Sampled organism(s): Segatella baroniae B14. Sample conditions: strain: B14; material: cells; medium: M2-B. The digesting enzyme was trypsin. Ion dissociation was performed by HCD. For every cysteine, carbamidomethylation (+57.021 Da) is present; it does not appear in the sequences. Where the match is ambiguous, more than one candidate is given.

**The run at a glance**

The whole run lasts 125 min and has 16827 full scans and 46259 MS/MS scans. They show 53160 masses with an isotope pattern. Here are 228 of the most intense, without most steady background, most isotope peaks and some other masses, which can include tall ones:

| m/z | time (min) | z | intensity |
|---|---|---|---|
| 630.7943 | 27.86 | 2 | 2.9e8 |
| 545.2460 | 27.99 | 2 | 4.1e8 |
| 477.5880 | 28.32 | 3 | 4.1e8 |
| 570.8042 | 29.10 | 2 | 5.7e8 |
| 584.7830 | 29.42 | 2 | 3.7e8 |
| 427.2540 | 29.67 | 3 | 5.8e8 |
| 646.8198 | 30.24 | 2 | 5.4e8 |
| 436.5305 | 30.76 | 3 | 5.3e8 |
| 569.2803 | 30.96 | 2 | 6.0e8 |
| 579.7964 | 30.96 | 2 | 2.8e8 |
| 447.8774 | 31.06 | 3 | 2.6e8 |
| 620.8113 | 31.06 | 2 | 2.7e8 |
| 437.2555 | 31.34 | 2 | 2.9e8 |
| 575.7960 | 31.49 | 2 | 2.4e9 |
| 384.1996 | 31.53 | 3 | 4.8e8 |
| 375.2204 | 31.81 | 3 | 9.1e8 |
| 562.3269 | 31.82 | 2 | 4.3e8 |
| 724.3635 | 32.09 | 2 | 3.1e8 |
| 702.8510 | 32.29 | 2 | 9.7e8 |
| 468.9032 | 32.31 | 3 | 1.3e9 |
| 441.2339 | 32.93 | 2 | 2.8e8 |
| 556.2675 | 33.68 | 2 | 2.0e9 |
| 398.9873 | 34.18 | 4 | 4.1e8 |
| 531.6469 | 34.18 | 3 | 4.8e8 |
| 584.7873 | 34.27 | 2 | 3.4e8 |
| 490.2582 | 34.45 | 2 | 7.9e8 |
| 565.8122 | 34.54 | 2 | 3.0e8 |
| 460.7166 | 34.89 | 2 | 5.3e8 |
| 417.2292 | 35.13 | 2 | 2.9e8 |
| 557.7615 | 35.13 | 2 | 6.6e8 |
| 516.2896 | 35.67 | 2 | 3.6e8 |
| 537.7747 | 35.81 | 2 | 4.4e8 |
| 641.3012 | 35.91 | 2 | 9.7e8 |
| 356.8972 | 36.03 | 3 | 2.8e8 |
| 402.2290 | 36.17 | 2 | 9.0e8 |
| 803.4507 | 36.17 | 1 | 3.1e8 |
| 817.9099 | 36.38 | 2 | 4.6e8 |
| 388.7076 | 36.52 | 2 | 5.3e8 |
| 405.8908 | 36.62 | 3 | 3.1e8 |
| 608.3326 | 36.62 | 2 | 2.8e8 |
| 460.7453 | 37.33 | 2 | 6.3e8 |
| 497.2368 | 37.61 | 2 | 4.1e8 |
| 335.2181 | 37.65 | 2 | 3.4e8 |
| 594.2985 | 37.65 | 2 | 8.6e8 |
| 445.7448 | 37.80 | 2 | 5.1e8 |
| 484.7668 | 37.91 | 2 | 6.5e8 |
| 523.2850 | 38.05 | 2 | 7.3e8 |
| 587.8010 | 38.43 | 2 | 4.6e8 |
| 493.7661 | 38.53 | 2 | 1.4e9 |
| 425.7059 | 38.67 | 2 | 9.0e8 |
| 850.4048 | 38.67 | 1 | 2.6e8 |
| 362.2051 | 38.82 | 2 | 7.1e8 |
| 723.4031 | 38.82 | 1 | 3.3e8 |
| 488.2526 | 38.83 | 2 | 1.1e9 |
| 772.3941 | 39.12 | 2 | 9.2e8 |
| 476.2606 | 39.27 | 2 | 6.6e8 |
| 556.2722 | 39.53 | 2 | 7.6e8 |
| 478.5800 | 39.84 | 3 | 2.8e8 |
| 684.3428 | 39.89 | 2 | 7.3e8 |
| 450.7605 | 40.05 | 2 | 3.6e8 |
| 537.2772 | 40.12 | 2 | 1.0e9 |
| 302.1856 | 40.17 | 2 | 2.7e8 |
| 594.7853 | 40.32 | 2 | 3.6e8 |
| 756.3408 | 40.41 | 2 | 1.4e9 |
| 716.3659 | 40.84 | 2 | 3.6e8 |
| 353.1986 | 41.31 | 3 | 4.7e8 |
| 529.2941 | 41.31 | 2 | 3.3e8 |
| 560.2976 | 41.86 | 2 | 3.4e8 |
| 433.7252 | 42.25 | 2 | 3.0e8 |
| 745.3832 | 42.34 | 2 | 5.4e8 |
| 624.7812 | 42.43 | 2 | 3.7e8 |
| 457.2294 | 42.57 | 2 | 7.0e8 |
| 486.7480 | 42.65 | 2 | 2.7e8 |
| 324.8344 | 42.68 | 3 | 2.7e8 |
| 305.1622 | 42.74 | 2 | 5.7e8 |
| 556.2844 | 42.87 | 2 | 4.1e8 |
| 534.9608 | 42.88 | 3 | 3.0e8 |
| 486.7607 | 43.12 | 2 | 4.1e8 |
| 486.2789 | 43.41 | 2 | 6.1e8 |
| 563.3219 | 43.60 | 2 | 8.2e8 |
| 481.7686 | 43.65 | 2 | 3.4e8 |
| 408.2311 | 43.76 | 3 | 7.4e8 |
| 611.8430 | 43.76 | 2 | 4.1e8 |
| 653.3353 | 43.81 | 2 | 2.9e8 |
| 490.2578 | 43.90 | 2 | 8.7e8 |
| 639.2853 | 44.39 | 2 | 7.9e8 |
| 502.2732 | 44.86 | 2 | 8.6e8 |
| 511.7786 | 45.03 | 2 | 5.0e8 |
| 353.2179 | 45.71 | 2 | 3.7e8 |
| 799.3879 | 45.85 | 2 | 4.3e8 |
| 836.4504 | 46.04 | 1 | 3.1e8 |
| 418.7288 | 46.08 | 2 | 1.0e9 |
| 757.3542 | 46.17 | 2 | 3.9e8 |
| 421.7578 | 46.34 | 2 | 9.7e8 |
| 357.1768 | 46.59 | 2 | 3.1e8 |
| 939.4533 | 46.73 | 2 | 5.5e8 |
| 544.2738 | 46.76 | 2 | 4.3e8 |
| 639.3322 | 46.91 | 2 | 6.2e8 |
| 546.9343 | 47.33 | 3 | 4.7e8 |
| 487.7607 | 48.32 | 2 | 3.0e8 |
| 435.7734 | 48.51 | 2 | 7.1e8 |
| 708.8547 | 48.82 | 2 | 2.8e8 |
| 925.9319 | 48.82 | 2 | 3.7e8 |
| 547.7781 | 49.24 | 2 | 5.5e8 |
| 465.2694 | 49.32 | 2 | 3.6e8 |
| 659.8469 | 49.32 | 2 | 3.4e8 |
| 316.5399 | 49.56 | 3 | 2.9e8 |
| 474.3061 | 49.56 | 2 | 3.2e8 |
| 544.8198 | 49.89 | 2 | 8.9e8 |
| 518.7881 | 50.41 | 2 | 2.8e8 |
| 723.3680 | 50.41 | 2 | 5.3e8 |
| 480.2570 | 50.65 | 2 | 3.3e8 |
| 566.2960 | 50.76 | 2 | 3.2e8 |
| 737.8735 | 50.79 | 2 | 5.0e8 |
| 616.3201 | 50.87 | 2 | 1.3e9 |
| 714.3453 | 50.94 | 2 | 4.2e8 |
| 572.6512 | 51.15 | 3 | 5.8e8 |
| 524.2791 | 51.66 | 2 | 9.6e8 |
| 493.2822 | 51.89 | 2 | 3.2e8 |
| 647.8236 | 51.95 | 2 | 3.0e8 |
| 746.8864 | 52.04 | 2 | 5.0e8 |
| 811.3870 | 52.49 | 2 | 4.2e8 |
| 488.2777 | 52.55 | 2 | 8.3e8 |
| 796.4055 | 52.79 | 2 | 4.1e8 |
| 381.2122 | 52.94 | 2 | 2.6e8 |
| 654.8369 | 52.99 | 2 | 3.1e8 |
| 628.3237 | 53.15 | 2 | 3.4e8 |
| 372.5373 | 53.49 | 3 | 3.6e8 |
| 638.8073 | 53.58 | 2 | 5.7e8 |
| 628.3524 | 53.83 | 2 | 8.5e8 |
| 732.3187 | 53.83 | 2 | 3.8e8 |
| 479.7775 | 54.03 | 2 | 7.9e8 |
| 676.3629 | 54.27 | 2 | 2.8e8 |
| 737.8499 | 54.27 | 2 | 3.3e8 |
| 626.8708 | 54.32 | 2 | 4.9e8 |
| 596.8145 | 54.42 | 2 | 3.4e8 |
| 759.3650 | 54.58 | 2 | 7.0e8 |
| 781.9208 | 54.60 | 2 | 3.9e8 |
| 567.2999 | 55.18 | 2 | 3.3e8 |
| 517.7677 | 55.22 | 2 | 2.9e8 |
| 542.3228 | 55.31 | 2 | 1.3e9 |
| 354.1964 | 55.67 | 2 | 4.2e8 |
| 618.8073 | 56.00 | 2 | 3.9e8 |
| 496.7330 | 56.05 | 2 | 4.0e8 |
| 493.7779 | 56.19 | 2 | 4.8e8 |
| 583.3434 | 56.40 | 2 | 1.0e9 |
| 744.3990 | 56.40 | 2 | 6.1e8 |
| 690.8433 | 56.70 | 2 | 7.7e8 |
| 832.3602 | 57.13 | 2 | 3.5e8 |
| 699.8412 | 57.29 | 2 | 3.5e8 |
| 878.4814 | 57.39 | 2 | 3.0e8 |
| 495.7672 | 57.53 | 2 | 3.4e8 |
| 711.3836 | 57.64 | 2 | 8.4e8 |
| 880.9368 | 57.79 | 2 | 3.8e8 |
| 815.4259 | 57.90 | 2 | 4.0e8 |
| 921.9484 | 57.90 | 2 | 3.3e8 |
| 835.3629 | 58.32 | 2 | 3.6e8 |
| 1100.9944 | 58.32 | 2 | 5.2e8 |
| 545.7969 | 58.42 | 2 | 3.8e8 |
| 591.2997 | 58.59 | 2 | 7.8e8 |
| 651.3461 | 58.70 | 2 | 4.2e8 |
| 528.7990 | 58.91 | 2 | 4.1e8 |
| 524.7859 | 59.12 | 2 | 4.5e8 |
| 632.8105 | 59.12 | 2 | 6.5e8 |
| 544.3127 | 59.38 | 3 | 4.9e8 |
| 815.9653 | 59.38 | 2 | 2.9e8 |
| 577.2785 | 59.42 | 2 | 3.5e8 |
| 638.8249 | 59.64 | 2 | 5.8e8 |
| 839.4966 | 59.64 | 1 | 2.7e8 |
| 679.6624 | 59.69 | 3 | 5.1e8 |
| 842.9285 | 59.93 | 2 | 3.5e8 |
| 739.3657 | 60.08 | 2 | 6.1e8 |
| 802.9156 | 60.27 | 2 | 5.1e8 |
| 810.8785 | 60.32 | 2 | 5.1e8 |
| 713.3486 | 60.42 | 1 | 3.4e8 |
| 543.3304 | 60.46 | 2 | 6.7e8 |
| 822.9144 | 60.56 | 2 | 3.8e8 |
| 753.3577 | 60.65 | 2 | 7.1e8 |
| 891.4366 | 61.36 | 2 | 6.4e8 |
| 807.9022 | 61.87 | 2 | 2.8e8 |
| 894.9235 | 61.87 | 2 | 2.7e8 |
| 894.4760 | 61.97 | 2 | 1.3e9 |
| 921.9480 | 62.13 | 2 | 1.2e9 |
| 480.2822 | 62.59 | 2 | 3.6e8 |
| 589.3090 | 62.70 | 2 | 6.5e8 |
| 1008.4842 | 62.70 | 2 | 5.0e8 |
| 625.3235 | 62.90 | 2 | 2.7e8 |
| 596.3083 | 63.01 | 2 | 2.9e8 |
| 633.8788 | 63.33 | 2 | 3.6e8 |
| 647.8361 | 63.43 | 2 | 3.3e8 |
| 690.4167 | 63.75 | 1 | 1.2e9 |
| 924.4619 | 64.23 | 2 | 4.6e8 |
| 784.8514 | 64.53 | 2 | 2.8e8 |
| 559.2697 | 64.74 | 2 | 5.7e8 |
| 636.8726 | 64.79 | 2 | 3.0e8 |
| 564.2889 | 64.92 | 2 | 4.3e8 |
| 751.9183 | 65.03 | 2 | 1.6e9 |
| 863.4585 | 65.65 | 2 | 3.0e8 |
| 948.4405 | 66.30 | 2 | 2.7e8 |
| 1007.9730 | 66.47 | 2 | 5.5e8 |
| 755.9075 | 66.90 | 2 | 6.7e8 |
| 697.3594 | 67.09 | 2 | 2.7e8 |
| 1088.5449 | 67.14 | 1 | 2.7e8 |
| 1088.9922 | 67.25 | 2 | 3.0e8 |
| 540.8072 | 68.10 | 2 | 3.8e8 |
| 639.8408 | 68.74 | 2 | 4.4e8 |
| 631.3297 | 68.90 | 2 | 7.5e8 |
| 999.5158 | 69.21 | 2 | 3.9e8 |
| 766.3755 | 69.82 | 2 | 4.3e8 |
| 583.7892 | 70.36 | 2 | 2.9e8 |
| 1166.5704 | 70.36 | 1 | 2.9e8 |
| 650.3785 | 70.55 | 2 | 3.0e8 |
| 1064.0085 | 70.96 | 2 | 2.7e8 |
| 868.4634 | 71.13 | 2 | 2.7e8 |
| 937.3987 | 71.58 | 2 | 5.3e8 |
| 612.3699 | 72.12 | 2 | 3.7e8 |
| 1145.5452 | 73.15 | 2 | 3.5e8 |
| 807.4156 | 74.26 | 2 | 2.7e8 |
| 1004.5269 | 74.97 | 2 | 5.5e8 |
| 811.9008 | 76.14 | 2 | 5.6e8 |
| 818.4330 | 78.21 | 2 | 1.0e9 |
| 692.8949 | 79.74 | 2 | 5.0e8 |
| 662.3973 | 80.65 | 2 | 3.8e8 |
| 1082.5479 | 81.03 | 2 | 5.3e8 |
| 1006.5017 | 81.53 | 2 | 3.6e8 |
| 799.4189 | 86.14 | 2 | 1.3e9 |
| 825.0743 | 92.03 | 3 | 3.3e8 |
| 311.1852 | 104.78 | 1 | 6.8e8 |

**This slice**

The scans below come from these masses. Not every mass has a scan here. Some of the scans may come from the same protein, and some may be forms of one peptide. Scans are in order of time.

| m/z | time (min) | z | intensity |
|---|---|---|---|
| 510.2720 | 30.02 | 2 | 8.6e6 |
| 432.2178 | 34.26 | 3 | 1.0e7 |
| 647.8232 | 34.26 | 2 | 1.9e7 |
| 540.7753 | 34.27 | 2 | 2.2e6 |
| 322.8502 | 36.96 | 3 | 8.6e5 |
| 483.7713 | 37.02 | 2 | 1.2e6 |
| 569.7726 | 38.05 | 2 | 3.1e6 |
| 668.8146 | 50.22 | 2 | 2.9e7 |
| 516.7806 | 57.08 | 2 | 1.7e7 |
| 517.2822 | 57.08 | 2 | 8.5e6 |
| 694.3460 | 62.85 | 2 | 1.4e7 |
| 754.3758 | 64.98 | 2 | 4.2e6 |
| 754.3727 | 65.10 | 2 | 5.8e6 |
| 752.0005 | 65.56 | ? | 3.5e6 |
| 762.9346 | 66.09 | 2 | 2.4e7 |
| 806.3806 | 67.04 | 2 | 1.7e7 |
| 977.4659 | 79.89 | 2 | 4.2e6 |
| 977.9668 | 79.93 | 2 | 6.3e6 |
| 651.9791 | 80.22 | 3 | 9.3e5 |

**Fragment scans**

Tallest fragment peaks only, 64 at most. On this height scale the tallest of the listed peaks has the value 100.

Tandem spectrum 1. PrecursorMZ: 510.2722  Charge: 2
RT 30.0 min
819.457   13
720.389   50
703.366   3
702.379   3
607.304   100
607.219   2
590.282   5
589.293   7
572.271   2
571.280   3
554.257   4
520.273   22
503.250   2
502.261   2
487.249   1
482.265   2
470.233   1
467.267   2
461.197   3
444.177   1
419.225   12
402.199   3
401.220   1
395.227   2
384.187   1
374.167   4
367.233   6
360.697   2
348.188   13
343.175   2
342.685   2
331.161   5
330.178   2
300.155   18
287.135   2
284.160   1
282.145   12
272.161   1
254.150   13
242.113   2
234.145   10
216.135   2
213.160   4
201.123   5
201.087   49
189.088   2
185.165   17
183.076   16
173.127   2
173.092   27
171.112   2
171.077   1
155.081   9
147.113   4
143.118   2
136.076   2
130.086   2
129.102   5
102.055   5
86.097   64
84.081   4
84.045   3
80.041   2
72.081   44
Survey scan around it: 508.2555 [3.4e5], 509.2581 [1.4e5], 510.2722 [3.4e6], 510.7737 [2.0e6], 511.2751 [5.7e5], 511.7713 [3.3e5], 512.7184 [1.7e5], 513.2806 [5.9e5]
Peaks accounted for:
* 72.081 = immonium V
* 84.045 = immonium E-H2O
* 84.081 = immonium K-NH3
* 86.097 = immonium L/I
* 102.055 = a1
* 129.102 = y1-H2O
* 130.086 = y1-NH3
* 143.118 = internal AV-CO
* 147.113 = y1
* 171.077 = internal ST-H2O
* 171.112 = internal AV
* 173.092 = a2
* 173.127 = internal IS-CO
* 183.076 = b2-H2O
* 185.165 = internal VI-CO
* 189.088 = internal ST
* 201.087 = b2
* 201.123 = internal IS
* 213.160 = internal VI
* 216.135 = y2-H2O
* 234.145 = y2
* 272.161 = a3
* 282.145 = b3-H2O
* 287.135 = internal TAN
* 300.155 = b3
* 330.178 = y3-H2O
* 331.161 = y3-NH3
* 348.188 = y3
* 360.697 = y7²⁺
* 374.167 = internal STAN
* 395.227 = b4-H2O
* 402.199 = y4-NH3
* 419.225 = y4
* 482.265 = b5-H2O
* 502.261 = y5-H2O
* 503.250 = y5-NH3
* 520.273 = y5
* 589.293 = y6-H2O
* 590.282 = y6-NH3
* 607.304 = y6
* 702.379 = y7-H2O
* 703.366 = y7-NH3
* 720.389 = y7
* 819.457 = y8
Interpretation: EAVISTANSK - near certain

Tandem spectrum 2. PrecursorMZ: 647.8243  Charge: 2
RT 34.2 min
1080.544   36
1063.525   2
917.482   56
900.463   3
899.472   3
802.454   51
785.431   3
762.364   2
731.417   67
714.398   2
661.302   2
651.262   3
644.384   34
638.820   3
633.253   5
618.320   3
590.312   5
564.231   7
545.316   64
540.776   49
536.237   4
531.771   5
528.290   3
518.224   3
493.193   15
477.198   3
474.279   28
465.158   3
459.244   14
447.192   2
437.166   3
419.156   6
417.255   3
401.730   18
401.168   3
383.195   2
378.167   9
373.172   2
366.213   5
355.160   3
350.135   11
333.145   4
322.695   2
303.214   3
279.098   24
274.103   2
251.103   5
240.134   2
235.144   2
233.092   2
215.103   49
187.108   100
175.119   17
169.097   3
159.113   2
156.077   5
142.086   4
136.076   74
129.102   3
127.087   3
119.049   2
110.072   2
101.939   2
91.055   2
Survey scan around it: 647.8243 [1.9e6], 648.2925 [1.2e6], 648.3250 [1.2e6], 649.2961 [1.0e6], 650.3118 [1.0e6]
Peaks accounted for:
* 136.076 = immonium Y
* 175.119 = y1
* 187.108 = a2
* 215.103 = b2
* 251.103 = internal YD-CO
* 274.103 = internal DAS
* 279.098 = internal YD
* 303.214 = y2
* 322.695 = y6²⁺
* 350.135 = internal YDA
* 366.213 = y7²⁺
* 373.172 = internal DASV
* 378.167 = b3
* 401.730 = y8²⁺
* 417.255 = y3
* 437.166 = internal YDAS
* 459.244 = y9²⁺
* 474.279 = y4
* 493.193 = b4
* 528.290 = y5-NH3
* 531.771 = y10-H2O²⁺
* 536.237 = a5
* 540.776 = y10²⁺
* 545.316 = y5
* 564.231 = b5
* 590.312 = y11²⁺
* 633.253 = b6-H2O
* 638.820 = precursor-H2O²⁺
* 644.384 = y6
* 651.262 = b6
* 731.417 = y7
* 785.431 = y8-NH3
* 802.454 = y8
* 899.472 = y9-H2O
* 900.463 = y9-NH3
* 917.482 = y9
* 1063.525 = y10-NH3
* 1080.544 = y10
Interpretation: DVYDASVAGNKR - near certain

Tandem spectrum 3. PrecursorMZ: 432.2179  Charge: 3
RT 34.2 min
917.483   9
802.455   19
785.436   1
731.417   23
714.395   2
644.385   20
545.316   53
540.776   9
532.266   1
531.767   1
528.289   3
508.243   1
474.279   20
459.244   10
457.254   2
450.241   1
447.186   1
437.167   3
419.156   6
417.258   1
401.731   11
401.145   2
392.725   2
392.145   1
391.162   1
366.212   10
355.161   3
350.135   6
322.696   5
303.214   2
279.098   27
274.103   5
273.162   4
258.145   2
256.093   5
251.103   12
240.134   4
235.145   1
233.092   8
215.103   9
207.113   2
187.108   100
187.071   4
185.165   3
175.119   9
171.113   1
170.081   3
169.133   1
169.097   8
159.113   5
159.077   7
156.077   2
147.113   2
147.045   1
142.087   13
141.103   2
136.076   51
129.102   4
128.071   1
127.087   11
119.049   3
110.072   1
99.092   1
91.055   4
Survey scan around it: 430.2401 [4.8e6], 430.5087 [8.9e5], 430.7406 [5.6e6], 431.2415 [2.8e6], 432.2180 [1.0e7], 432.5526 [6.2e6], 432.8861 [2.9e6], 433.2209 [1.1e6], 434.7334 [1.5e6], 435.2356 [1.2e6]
The same neutral mass as scan 2, in a different charge state and at about the same time. Recurring here: scan 2's y6²⁺, y7, y7²⁺, y8, y8²⁺, y9, y9²⁺ and y10²⁺.
Peaks accounted for:
* 136.076 = immonium Y
* 159.077 = internal AS
* 171.113 = internal VA
* 175.119 = y1
* 187.071 = internal DA
* 187.108 = a2
* 215.103 = b2
* 240.134 = internal ASV-H2O
* 251.103 = internal YD-CO
* 256.093 = internal DAS-H2O
* 258.145 = internal ASV
* 273.162 = y5²⁺
* 274.103 = internal DAS
* 279.098 = internal YD
* 303.214 = y2
* 322.696 = y6²⁺
* 350.135 = internal YDA
* 366.212 = y7²⁺
* 392.725 = y8-H2O²⁺
* 401.731 = y8²⁺
* 417.258 = y3
* 437.167 = internal YDAS
* 450.241 = y9-H2O²⁺
* 457.254 = y4-NH3
* 459.244 = y9²⁺
* 474.279 = y4
* 528.289 = y5-NH3
* 531.767 = y10-H2O²⁺
* 532.266 = y10-NH3²⁺
* 540.776 = y10²⁺
* 545.316 = y5
* 644.385 = y6
* 714.395 = y7-NH3
* 731.417 = y7
* 802.455 = y8
* 917.483 = y9
Interpretation: DVYDASVAGNKR - near certain

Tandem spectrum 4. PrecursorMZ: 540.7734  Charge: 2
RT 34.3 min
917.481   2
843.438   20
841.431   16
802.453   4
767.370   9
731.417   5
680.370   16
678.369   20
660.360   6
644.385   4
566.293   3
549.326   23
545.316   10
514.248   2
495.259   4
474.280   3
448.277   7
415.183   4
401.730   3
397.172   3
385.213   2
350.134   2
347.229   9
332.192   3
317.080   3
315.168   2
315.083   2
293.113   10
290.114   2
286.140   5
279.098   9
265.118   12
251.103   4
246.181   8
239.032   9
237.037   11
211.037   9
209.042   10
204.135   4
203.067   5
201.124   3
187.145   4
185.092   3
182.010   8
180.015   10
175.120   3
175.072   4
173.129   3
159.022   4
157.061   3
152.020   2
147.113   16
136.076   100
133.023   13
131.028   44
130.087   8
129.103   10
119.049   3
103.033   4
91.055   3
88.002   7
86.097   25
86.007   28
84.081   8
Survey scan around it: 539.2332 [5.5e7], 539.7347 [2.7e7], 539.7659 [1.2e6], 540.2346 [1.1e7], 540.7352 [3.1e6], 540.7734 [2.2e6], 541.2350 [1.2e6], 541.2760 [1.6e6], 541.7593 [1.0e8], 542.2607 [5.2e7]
Relative to scan 3, the neutral mass is about 214.10 Da lighter. The two peak together, so the shorter may have broken off the longer in the ion source. The peaks in common include that scan's y1, y4, y5, y6, y7, y8, y8²⁺ and y9.
Peaks accounted for:
* 84.081 = immonium K-NH3
* 136.076 = immonium Y
* 175.120 = y1
* 251.103 = a2
* 279.098 = b2
* 315.168 = internal SVAG
* 350.134 = b3
* 401.730 = y8²⁺
* 474.280 = y4
* 545.316 = y5
* 644.385 = y6
* 731.417 = y7
* 802.453 = y8
* 917.481 = y9
Interpretation: YDASVAGNKR - very likely

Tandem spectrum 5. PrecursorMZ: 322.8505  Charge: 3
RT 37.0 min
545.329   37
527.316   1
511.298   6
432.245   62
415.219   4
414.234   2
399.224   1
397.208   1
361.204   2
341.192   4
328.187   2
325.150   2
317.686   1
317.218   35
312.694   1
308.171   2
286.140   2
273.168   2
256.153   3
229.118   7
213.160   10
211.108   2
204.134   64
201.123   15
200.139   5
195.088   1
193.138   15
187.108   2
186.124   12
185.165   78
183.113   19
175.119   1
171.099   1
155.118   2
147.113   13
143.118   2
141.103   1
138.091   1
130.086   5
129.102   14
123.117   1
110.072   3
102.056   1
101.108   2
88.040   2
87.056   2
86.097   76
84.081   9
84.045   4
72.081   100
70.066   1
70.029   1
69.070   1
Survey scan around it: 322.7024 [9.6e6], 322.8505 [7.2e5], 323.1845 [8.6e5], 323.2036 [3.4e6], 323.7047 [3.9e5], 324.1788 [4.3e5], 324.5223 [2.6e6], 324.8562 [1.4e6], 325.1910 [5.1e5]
Peaks accounted for:
* 72.081 = immonium V
* 84.045 = immonium E-H2O
* 84.081 = immonium K-NH3
* 86.097 = immonium L/I
* 87.056 = immonium N
* 101.108 = immonium K
* 102.056 = a1
* 110.072 = immonium H
* 129.102 = y1-H2O
* 130.086 = y1-NH3
* 147.113 = y1
* 171.099 = y3²⁺
* 186.124 = y2-H2O
* 187.108 = y2-NH3
* 195.088 = internal HG
* 201.123 = a2
* 204.134 = y2
* 211.108 = b2-H2O
* 229.118 = b2
* 256.153 = y5²⁺
* 308.171 = internal GIH
* 312.694 = y6²⁺
* 325.150 = b3-H2O
* 341.192 = y3
* 361.204 = y7-NH3²⁺
* 511.298 = y5
Interpretation: EVNLGIHGK - near certain

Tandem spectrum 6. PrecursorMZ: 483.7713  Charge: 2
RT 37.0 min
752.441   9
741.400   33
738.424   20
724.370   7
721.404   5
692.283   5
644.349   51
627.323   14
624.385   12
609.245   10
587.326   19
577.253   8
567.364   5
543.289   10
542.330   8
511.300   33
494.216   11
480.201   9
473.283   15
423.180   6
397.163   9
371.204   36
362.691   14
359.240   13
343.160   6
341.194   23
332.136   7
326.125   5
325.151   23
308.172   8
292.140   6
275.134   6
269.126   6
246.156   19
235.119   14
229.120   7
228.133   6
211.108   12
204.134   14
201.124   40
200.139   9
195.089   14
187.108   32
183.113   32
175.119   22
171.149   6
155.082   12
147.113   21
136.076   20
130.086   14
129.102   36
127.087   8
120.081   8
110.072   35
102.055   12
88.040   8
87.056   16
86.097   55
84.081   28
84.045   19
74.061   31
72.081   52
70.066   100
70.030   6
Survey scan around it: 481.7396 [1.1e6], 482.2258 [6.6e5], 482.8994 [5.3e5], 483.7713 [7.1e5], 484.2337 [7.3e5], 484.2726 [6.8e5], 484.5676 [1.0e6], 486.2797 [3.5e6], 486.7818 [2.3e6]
The same neutral mass as scan 5, in a different charge state and at about the same time. Shared peaks include scan 5's b2, y1, y2, y3 and y5.
Peaks accounted for:
* 72.081 = immonium V
* 84.045 = immonium E-H2O
* 84.081 = immonium K-NH3
* 86.097 = immonium L/I
* 87.056 = immonium N
* 102.055 = a1
* 110.072 = immonium H
* 129.102 = y1-H2O
* 130.086 = y1-NH3
* 147.113 = y1
* 187.108 = y2-NH3
* 201.124 = a2
* 204.134 = y2
* 211.108 = b2-H2O
* 229.120 = b2
* 308.172 = internal GIH
* 325.151 = b3-H2O
* 341.194 = y3
* 343.160 = b3
* 511.300 = y5
* 624.385 = y6
* 721.404 = y7-NH3
* 738.424 = y7
Interpretation: EVNLGIHGK - near certain

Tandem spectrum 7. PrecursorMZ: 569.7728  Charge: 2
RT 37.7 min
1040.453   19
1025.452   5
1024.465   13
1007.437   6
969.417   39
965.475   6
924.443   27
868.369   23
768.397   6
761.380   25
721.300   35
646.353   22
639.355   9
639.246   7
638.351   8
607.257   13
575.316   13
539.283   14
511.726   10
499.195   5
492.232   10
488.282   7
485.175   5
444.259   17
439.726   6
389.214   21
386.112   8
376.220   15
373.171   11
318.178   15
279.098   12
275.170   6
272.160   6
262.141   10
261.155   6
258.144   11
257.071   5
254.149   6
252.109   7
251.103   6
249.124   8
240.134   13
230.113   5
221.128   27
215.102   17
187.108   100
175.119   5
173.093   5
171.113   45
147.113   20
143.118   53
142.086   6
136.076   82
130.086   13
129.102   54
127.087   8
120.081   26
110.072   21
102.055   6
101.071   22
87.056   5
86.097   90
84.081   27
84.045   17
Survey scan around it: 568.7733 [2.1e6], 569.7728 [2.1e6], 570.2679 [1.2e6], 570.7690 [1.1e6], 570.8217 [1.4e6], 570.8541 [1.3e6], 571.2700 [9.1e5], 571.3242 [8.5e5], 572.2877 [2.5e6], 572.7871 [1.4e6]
Against scan 3, this peptide measures about 156.10 Da lighter. Recurring here: that scan's b2. Shifted by that mass: scan 3's y2 to 147.113 (y1 here), y3 to 261.155 (y2 here), y4 to 318.178 (y3 here), y5 to 389.214 (y4 here), y6 to 488.282 (y5 here).
Peaks accounted for:
* 84.081 = immonium K-NH3
* 87.056 = immonium N
* 129.102 = y1-H2O
* 130.086 = y1-NH3
* 136.076 = immonium Y
* 147.113 = y1
* 187.108 = a2
* 215.102 = b2
* 240.134 = internal ASV-H2O
* 258.144 = internal ASV
* 261.155 = y2
* 318.178 = y3
* 373.171 = internal DASV
* 389.214 = y4
* 488.282 = y5
* 575.316 = y6
* 646.353 = y7
* 761.380 = y8
* 924.443 = y9
Interpretation: DVYDASVAGNK - near certain

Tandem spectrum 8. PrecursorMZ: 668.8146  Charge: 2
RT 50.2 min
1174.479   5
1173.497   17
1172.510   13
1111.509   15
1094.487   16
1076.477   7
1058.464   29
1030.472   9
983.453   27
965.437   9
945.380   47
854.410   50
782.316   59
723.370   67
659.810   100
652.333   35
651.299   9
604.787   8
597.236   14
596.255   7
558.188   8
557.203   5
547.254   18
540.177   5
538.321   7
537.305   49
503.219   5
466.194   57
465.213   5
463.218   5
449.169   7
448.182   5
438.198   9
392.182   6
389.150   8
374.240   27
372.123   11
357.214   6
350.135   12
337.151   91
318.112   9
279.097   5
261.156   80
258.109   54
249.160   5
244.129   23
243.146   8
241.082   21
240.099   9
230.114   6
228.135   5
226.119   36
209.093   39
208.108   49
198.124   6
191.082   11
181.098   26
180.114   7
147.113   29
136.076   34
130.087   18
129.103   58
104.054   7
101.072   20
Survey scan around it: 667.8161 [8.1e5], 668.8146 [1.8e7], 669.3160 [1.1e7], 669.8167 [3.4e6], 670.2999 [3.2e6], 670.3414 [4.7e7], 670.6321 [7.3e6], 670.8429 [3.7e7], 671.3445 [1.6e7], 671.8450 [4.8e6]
Peaks accounted for:
* 101.072 = a1
* 104.054 = immonium M
* 129.103 = y1-H2O
* 130.087 = y1-NH3
* 136.076 = immonium Y
* 147.113 = y1
* 198.124 = a2
* 208.108 = b2-H2O
* 209.093 = b2-NH3
* 226.119 = b2
* 228.135 = internal LN
* 230.114 = internal QE-CO
* 240.099 = internal QE-H2O
* 243.146 = y2-H2O
* 244.129 = y2-NH3
* 258.109 = internal QE
* 261.156 = y2
* 279.097 = internal DY
* 318.112 = internal MAD
* 337.151 = b3-NH3
* 350.135 = internal ADY
* 357.214 = y3-NH3
* 374.240 = y3
* 389.150 = internal QEM
* 392.182 = internal DYL
* 463.218 = internal ADYL
* 465.213 = b4-H2O
* 466.194 = b4-NH3
* 537.305 = y4
* 547.254 = y9-H2O²⁺
* 596.255 = b5-H2O
* 597.236 = b5-NH3
* 604.787 = y10²⁺
* 652.333 = y5
* 659.810 = precursor-H2O²⁺
* 723.370 = y6
* 782.316 = b7-H2O
* 854.410 = y7
* 945.380 = b8-H2O
* 965.437 = y8-H2O
* 983.453 = y8
* 1058.464 = b9-H2O
* 1076.477 = b9
* 1094.487 = y9-NH3
* 1111.509 = y9
* 1172.510 = b10-H2O
* 1173.497 = b10-NH3
Interpretation: QPQEMADYLNK - near certain

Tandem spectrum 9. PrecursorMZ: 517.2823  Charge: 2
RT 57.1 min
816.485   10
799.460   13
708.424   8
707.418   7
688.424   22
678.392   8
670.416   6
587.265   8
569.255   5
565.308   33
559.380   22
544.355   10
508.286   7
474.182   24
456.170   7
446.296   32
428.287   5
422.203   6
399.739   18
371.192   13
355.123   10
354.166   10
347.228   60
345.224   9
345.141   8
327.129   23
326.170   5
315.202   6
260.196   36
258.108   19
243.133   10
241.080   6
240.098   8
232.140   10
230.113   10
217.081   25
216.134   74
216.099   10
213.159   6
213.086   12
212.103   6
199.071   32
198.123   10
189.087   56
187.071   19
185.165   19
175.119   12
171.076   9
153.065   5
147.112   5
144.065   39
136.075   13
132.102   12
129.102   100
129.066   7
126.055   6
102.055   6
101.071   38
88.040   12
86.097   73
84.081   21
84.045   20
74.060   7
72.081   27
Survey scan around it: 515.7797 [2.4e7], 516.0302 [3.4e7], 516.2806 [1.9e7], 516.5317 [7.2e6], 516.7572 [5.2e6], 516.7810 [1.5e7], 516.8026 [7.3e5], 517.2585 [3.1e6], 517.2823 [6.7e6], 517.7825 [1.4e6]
Peaks accounted for:
* 72.081 = immonium V
* 74.060 = immonium T
* 84.045 = immonium E-H2O
* 84.081 = immonium K-NH3
* 86.097 = immonium L/I
* 88.040 = a1
* 101.071 = immonium Q
* 102.055 = immonium E
* 132.102 = y1
* 185.165 = internal LV-CO
* 189.087 = a2
* 198.123 = internal SK-H2O
* 199.071 = b2-H2O
* 212.103 = internal TQ-H2O
* 213.159 = internal LV
* 216.134 = internal SK
* 217.081 = b2
* 230.113 = internal TQ
* 240.098 = internal QE-H2O
* 243.133 = internal EL
* 258.108 = internal QE
* 260.196 = y2
* 315.202 = internal VSK
* 327.129 = b3-H2O
* 345.141 = b3
* 347.228 = y3
* 371.192 = internal QEL
* 399.739 = y7-H2O²⁺
* 428.287 = y4-H2O
* 446.296 = y4
* 456.170 = b4-H2O
* 474.182 = b4
* 559.380 = y5
* 569.255 = b5-H2O
* 587.265 = b5
* 670.416 = y6-H2O
* 688.424 = y6
* 799.460 = y7-NH3
* 816.485 = y7
Interpretation: DTQELVSKL selected as M+1 - near certain

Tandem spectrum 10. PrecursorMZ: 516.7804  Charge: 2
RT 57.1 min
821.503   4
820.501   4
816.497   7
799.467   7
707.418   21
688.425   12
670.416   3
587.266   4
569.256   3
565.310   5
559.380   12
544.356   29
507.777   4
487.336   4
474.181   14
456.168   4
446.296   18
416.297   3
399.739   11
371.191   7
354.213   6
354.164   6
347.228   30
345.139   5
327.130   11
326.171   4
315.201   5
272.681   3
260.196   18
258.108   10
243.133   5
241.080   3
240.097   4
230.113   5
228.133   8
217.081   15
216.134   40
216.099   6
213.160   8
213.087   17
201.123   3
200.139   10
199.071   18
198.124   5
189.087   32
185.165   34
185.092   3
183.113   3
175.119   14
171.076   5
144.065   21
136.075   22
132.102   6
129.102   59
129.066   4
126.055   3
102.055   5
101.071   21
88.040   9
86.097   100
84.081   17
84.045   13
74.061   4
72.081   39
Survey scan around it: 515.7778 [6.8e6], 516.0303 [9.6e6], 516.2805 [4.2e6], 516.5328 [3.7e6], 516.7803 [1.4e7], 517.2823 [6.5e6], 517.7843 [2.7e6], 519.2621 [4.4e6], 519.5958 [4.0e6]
Peaks accounted for:
* 72.081 = immonium V
* 74.061 = immonium T
* 84.045 = immonium E-H2O
* 84.081 = immonium K-NH3
* 86.097 = immonium L/I
* 88.040 = a1
* 101.071 = immonium Q
* 102.055 = immonium E
* 132.102 = y1
* 189.087 = a2
* 198.124 = internal SK-H2O
* 199.071 = b2-H2O
* 216.134 = internal SK
* 217.081 = b2
* 230.113 = internal TQ
* 240.097 = internal QE-H2O
* 243.133 = internal EL
* 258.108 = internal QE
* 260.196 = y2
* 315.201 = internal VSK
* 327.130 = b3-H2O
* 345.139 = b3
* 347.228 = y3
* 371.191 = internal QEL
* 399.739 = y7-H2O²⁺
* 446.296 = y4
* 456.168 = b4-H2O
* 474.181 = b4
* 507.777 = precursor-H2O²⁺
* 559.380 = y5
* 569.256 = b5-H2O
* 587.266 = b5
* 670.416 = y6-H2O
* 688.425 = y6
Interpretation: DTQELVSKL - near certain
Probably mixed in: VINLDKESEPDIYGAIKR, charge 4, m/z 515.78; its peaks: y1 175.119, b2 213.160, y3 416.297, y4 487.336, y5 544.356, y6 707.418, y7 820.501

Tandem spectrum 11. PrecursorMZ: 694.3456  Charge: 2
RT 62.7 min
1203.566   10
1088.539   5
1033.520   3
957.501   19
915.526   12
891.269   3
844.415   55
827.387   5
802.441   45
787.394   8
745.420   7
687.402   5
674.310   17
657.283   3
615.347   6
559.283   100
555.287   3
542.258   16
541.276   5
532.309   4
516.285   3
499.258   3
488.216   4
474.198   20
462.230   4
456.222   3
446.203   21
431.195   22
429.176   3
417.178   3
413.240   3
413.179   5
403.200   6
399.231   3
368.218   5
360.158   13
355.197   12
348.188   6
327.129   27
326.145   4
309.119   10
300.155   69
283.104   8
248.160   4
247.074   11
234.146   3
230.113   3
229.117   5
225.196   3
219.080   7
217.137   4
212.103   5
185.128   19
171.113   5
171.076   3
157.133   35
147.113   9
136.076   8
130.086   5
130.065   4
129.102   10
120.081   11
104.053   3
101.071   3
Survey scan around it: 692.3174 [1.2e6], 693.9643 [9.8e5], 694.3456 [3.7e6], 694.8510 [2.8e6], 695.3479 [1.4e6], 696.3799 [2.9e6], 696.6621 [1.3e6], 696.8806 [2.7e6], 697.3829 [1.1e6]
Peaks accounted for:
* 104.053 = immonium M
* 129.102 = y1-H2O
* 130.086 = y1-NH3
* 147.113 = y1
* 157.133 = a2
* 171.113 = internal LG
* 185.128 = b2
* 212.103 = internal PN
* 219.080 = internal DM-CO
* 229.117 = internal ID
* 234.146 = y2
* 247.074 = internal DM
* 300.155 = b3
* 326.145 = internal PNN
* 327.129 = internal DPN
* 348.188 = y3
* 360.158 = internal IDM
* 403.200 = a4
* 413.179 = internal PNNS
* 417.178 = internal DMLG
* 431.195 = b4
* 462.230 = y4
* 541.276 = y5-H2O
* 542.258 = y5-NH3
* 559.283 = y5
* 657.283 = y6-NH3
* 674.310 = y6
* 787.394 = y7
* 827.387 = y8-NH3
* 844.415 = y8
* 957.501 = y9
* 1088.539 = y10
* 1203.566 = y11
Interpretation: AIDMLGLDPNNSK - near certain

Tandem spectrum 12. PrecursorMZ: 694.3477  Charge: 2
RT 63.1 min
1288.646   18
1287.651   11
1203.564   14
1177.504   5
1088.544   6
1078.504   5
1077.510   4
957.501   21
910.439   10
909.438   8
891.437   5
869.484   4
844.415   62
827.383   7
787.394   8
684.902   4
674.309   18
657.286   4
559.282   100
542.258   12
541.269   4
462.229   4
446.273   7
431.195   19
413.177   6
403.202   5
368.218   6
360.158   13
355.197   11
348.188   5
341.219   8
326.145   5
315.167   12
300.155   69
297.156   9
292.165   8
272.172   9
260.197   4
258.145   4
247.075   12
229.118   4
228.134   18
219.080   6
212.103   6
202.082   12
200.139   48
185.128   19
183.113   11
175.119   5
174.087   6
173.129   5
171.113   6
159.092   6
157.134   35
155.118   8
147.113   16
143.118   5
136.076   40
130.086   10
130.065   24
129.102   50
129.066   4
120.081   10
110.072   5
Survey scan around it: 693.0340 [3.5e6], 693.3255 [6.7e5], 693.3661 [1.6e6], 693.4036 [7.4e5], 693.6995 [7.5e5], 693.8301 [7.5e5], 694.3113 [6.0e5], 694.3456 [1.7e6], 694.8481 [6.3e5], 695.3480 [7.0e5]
The same precursor as scan 11 and at about the same time. The peaks in common include scan 11's y4, y5, y6, y7, y8, y9, y10 and y11.
Peaks accounted for:
* 129.102 = y1-H2O
* 130.086 = y1-NH3
* 143.118 = internal LG-CO
* 147.113 = y1
* 157.134 = a2
* 171.113 = internal LG
* 174.087 = internal NS-CO
* 185.128 = b2
* 202.082 = internal NS
* 212.103 = internal PN
* 219.080 = internal DM-CO
* 229.118 = internal ID
* 247.075 = internal DM
* 300.155 = b3
* 326.145 = internal PNN
* 348.188 = y3
* 360.158 = internal IDM
* 403.202 = a4
* 413.177 = internal PNNS
* 431.195 = b4
* 462.229 = y4
* 541.269 = y5-H2O
* 542.258 = y5-NH3
* 559.282 = y5
* 657.286 = y6-NH3
* 674.309 = y6
* 787.394 = y7
* 827.383 = y8-NH3
* 844.415 = y8
* 957.501 = y9
* 1088.544 = y10
* 1203.564 = y11
Interpretation: AIDMLGLDPNNSK - near certain

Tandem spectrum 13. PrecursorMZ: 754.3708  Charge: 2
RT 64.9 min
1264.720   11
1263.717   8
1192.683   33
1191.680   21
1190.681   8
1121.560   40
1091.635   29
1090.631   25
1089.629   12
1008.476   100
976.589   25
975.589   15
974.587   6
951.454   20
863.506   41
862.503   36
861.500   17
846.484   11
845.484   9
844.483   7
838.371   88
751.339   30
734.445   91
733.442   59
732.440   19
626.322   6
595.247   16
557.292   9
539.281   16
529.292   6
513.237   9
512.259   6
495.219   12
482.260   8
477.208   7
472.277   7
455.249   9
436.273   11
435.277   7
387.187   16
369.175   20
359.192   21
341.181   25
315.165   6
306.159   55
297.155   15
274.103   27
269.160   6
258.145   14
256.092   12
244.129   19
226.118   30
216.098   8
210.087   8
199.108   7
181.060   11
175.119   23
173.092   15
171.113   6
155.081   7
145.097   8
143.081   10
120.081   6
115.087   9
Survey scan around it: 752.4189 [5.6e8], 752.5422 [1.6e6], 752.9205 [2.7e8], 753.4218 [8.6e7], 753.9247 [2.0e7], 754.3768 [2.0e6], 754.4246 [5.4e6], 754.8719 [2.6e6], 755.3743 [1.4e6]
Peaks accounted for:
* 175.119 = y1
* 226.118 = internal SGV-H2O
* 244.129 = internal SGV
* 256.092 = b3-H2O
* 258.145 = internal SGL
* 274.103 = b3
* 306.159 = y2
* 315.165 = internal GISG
* 359.192 = a4
* 369.175 = b4-H2O
* 387.187 = b4
* 482.260 = b5-H2O
* 539.281 = b6-H2O
* 557.292 = b6
* 595.247 = y5
* 751.339 = y7
* 838.371 = y8
* 951.454 = y9
* 1008.476 = y10
* 1121.560 = y11
Interpretation: ESGLLGISGVSSDMR - near certain

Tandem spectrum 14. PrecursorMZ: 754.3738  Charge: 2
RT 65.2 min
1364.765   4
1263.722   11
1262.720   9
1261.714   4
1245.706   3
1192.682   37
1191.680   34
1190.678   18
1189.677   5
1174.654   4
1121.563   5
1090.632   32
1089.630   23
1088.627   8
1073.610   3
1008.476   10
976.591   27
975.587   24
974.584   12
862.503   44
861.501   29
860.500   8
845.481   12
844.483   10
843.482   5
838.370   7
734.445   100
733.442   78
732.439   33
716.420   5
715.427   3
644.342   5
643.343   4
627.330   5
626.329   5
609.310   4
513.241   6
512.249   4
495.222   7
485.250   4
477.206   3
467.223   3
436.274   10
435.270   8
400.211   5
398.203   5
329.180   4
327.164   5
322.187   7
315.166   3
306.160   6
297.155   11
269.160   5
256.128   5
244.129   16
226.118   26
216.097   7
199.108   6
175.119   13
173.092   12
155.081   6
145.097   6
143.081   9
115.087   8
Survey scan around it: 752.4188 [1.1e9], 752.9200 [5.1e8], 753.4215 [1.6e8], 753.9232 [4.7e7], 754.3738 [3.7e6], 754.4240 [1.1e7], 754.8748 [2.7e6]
The same precursor as scan 13 and at about the same time. Shared peaks include that scan's y1, y2, y8, y10 and y11.
Peaks accounted for:
* 175.119 = y1
* 306.160 = y2
* 467.223 = y9-H2O²⁺
* 609.310 = y12-NH3²⁺
* 838.370 = y8
* 1008.476 = y10
* 1121.563 = y11
Interpretation: ESGLLGISGVSSDMR - very likely

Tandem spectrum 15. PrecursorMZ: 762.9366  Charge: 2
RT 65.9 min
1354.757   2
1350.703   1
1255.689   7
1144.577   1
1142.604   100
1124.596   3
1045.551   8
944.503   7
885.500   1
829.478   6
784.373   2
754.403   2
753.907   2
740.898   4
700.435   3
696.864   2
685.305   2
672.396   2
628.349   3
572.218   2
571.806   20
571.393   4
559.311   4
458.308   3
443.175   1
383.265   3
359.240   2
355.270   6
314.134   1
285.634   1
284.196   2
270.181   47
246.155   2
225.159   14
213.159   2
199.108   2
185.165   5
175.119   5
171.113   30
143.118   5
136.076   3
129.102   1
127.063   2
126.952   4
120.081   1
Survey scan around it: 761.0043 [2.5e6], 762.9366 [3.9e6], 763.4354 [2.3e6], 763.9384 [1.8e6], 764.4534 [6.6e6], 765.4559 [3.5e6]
Peaks accounted for:
* 143.118 = a2
* 171.113 = b2
* 175.119 = y1
* 185.165 = internal VI-CO
* 199.108 = internal PT
* 213.159 = internal VI
* 246.155 = y2
* 270.181 = b3
* 284.196 = internal AVI
* 314.134 = internal PTD
* 355.270 = a4
* 359.240 = y3
* 383.265 = b4
* 443.175 = internal PTDE
* 458.308 = y4
* 571.393 = y5
* 571.806 = y10²⁺
* 572.218 = internal PTDEE
* 628.349 = y11²⁺
* 685.305 = internal PTDEEI
* 700.435 = y6
* 829.478 = y7
* 944.503 = y8
* 1045.551 = y9
* 1124.596 = y10-H2O
* 1142.604 = y10
* 1255.689 = y11
* 1354.757 = y12
Interpretation: VAVIPTDEEIVIAR - near certain

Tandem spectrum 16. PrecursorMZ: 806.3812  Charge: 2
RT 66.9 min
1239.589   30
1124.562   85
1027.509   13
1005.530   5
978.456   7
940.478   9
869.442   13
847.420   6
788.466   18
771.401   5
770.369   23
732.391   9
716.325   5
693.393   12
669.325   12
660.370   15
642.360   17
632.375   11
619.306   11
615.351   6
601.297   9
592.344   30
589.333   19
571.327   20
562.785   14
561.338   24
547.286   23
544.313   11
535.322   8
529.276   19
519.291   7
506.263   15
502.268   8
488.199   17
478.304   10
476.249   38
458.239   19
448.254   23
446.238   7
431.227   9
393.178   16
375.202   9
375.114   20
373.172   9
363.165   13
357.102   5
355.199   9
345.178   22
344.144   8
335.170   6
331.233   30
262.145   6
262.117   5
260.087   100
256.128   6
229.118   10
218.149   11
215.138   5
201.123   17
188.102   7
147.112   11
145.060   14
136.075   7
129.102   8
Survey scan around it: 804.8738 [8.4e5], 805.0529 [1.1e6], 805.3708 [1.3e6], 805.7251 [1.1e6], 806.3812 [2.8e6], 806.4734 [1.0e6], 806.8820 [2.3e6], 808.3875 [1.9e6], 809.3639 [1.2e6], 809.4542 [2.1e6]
Peaks accounted for:
* 129.102 = y1-H2O
* 136.075 = immonium Y
* 145.060 = b2
* 147.112 = y1
* 256.128 = internal PSA
* 260.087 = b3
* 344.144 = internal DID
* 345.178 = a4
* 355.199 = internal PSAV
* 373.172 = b4
* 393.178 = y3
* 488.199 = b5
* 506.263 = y4
* 562.785 = y10²⁺
* 619.306 = internal PSAVTY
* 669.325 = y5
* 770.369 = y6
* 869.442 = y7
* 940.478 = y8
* 1027.509 = y9
* 1124.562 = y10
* 1239.589 = y11
Interpretation: SGDIDPSAVTYIMDK - near certain

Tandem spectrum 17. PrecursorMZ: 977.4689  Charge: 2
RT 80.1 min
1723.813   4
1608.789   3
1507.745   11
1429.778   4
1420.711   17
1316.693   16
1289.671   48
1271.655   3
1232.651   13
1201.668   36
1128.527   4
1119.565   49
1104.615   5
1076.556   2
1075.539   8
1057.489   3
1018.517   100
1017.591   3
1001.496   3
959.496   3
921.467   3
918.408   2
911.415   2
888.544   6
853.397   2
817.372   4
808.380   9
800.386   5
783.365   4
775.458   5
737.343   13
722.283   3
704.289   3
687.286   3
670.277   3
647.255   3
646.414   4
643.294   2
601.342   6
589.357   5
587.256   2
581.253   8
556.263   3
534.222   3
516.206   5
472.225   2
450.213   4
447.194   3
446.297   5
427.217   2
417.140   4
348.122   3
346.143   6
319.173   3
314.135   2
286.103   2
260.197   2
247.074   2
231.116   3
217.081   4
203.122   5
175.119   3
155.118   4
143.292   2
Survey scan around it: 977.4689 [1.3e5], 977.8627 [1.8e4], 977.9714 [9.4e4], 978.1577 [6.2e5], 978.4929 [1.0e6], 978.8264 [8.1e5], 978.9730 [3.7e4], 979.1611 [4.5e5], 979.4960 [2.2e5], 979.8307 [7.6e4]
Peaks accounted for:
* 175.119 = y1
* 203.122 = a2
* 217.081 = internal DT
* 231.116 = b2
* 247.074 = internal MD
* 319.173 = y3
* 346.143 = b3
* 348.122 = internal MDT
* 447.194 = b4
* 450.213 = y4
* 534.222 = b5
* 581.253 = y5
* 647.255 = b6-H2O
* 722.283 = b7
* 737.343 = y7
* 808.380 = y8
* 918.408 = b9-H2O
* 921.467 = y9
* 1001.496 = y10-NH3
* 1018.517 = y10
* 1119.565 = y11
* 1232.651 = y12
* 1271.655 = y13-H2O
* 1289.671 = y13
* 1420.711 = y14
* 1507.745 = y15
* 1608.789 = y16
* 1723.813 = y17
Interpretation: VMDTSMGLTPLAGVMMGSR - near certain
Probably mixed in: VGNSSQNLGAEAFNNLDPSEIESISVLK, charge 3, m/z 978.16; its peaks: y2 260.197, y4 446.297, y6 646.414, y7 775.458, b8 800.386, y8 888.544, b11 1057.489, y10 1104.615, b12 1128.527, y11 1201.668, y12 1316.693, y13 1429.778

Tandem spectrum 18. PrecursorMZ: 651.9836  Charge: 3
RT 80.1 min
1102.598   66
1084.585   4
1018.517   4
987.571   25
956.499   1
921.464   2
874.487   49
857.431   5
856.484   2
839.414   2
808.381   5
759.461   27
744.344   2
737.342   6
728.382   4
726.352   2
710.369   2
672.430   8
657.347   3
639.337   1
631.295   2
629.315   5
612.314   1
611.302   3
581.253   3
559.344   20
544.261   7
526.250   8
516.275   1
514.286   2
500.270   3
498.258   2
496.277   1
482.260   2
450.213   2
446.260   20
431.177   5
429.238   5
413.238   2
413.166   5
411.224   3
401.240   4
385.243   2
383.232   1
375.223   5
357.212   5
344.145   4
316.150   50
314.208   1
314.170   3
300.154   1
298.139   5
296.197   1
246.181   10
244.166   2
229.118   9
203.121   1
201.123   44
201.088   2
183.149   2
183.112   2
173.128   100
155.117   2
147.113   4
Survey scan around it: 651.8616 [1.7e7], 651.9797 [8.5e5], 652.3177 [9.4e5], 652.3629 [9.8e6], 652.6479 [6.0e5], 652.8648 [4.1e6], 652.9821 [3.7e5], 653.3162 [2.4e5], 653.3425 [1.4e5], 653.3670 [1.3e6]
The same neutral mass as scan 17, at another charge and at about the same time. The peaks in common include scan 17's y4, y5, y7, y8, y9 and y10.
Peaks accounted for:
* 203.121 = a2
* 450.213 = y4
* 581.253 = y5
* 737.342 = y7
* 808.381 = y8
* 921.464 = y9
* 1018.517 = y10
Interpretation: VMDTSMGLTPLAGVMMGSR - likely
Probably mixed in: SLDLDSIIAEVK, charge 2, m/z 651.86; its peaks: y1 147.113, b2 201.123, y2 246.181, b3 316.150, y3 375.223, b4 429.238, y4 446.260, b5 544.261, y5 559.344, b6 631.295, y6 672.430, y7 759.461, y8 874.487, y9 987.571, y10 1102.598

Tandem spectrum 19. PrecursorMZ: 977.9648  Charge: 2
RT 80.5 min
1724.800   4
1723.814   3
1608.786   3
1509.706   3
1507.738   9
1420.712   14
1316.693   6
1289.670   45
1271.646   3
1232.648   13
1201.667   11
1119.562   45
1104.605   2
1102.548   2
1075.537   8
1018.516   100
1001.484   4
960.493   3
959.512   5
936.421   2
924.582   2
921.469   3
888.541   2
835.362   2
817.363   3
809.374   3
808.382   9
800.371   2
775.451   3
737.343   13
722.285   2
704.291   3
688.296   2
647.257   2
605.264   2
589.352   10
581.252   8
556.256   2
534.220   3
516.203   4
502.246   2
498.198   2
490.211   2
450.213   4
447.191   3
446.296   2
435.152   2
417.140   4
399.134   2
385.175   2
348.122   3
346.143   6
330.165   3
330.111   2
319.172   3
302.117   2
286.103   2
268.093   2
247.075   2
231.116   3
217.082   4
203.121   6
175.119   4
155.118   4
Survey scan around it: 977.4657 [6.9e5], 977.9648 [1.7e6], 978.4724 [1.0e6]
Peaks accounted for:
* 175.119 = y1
* 203.121 = a2
* 217.082 = internal DT
* 231.116 = b2
* 247.075 = internal MD
* 319.172 = y3
* 330.111 = internal MDT-H2O
* 346.143 = b3
* 348.122 = internal MDT
* 435.152 = internal MDTS
* 447.191 = b4
* 450.213 = y4
* 534.220 = b5
* 581.252 = y5
* 647.257 = b6-H2O
* 722.285 = b7
* 737.343 = y7
* 808.382 = y8
* 817.363 = b8-H2O
* 835.362 = b8
* 921.469 = y9
* 936.421 = b9
* 1001.484 = y10-NH3
* 1018.516 = y10
* 1119.562 = y11
* 1232.648 = y12
* 1289.670 = y13
* 1420.712 = y14
* 1507.738 = y15
* 1608.786 = y16
* 1723.814 = y17
Interpretation: VMDTSMGLTPLAGVMMGSR selected as M+1 - near certain

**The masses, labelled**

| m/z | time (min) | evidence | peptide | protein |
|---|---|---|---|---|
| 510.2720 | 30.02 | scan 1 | EAVISTANSK | ackA |
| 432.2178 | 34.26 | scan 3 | DVYDASVAGNKR | ackA |
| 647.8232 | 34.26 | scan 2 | DVYDASVAGNKR | ackA |
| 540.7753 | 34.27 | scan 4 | YDASVAGNKR | ackA |
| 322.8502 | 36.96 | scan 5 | EVNLGIHGK | ackA |
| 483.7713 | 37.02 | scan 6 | EVNLGIHGK | ackA |
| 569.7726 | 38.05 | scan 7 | DVYDASVAGNK | ackA |
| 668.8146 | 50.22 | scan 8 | QPQEMADYLNK | ackA |
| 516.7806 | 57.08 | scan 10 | DTQELVSKL | ackA |
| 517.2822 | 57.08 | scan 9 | DTQELVSKL selected as M+1 | ackA |
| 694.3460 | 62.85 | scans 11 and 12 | AIDMLGLDPNNSK | ackA |
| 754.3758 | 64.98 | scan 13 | ESGLLGISGVSSDMR | ackA |
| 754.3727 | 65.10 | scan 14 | ESGLLGISGVSSDMR | ackA |
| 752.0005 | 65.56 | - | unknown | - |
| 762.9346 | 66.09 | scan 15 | VAVIPTDEEIVIAR | ackA |
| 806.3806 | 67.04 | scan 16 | SGDIDPSAVTYIMDK | ackA |
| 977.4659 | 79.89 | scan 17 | VMDTSMGLTPLAGVMMGSR | ackA |
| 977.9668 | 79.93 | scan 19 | VMDTSMGLTPLAGVMMGSR selected as M+1 | ackA |
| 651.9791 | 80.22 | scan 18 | VMDTSMGLTPLAGVMMGSR (uncertain) | ackA, if the peptide is right |

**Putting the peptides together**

- Scans 1, 2, 3, 4, 5, 6, 7, 8, 9, 10, 11, 12, 13, 14, 15, 16, 17 and 19: 12 peptides of Acetate kinase (ackA, D8DU70, Segatella baroniae). These scans cover residues 191-203, 223-256, 260-297, 357-375 and 378-400 of its 400 residues. Scan 18 may belong here too.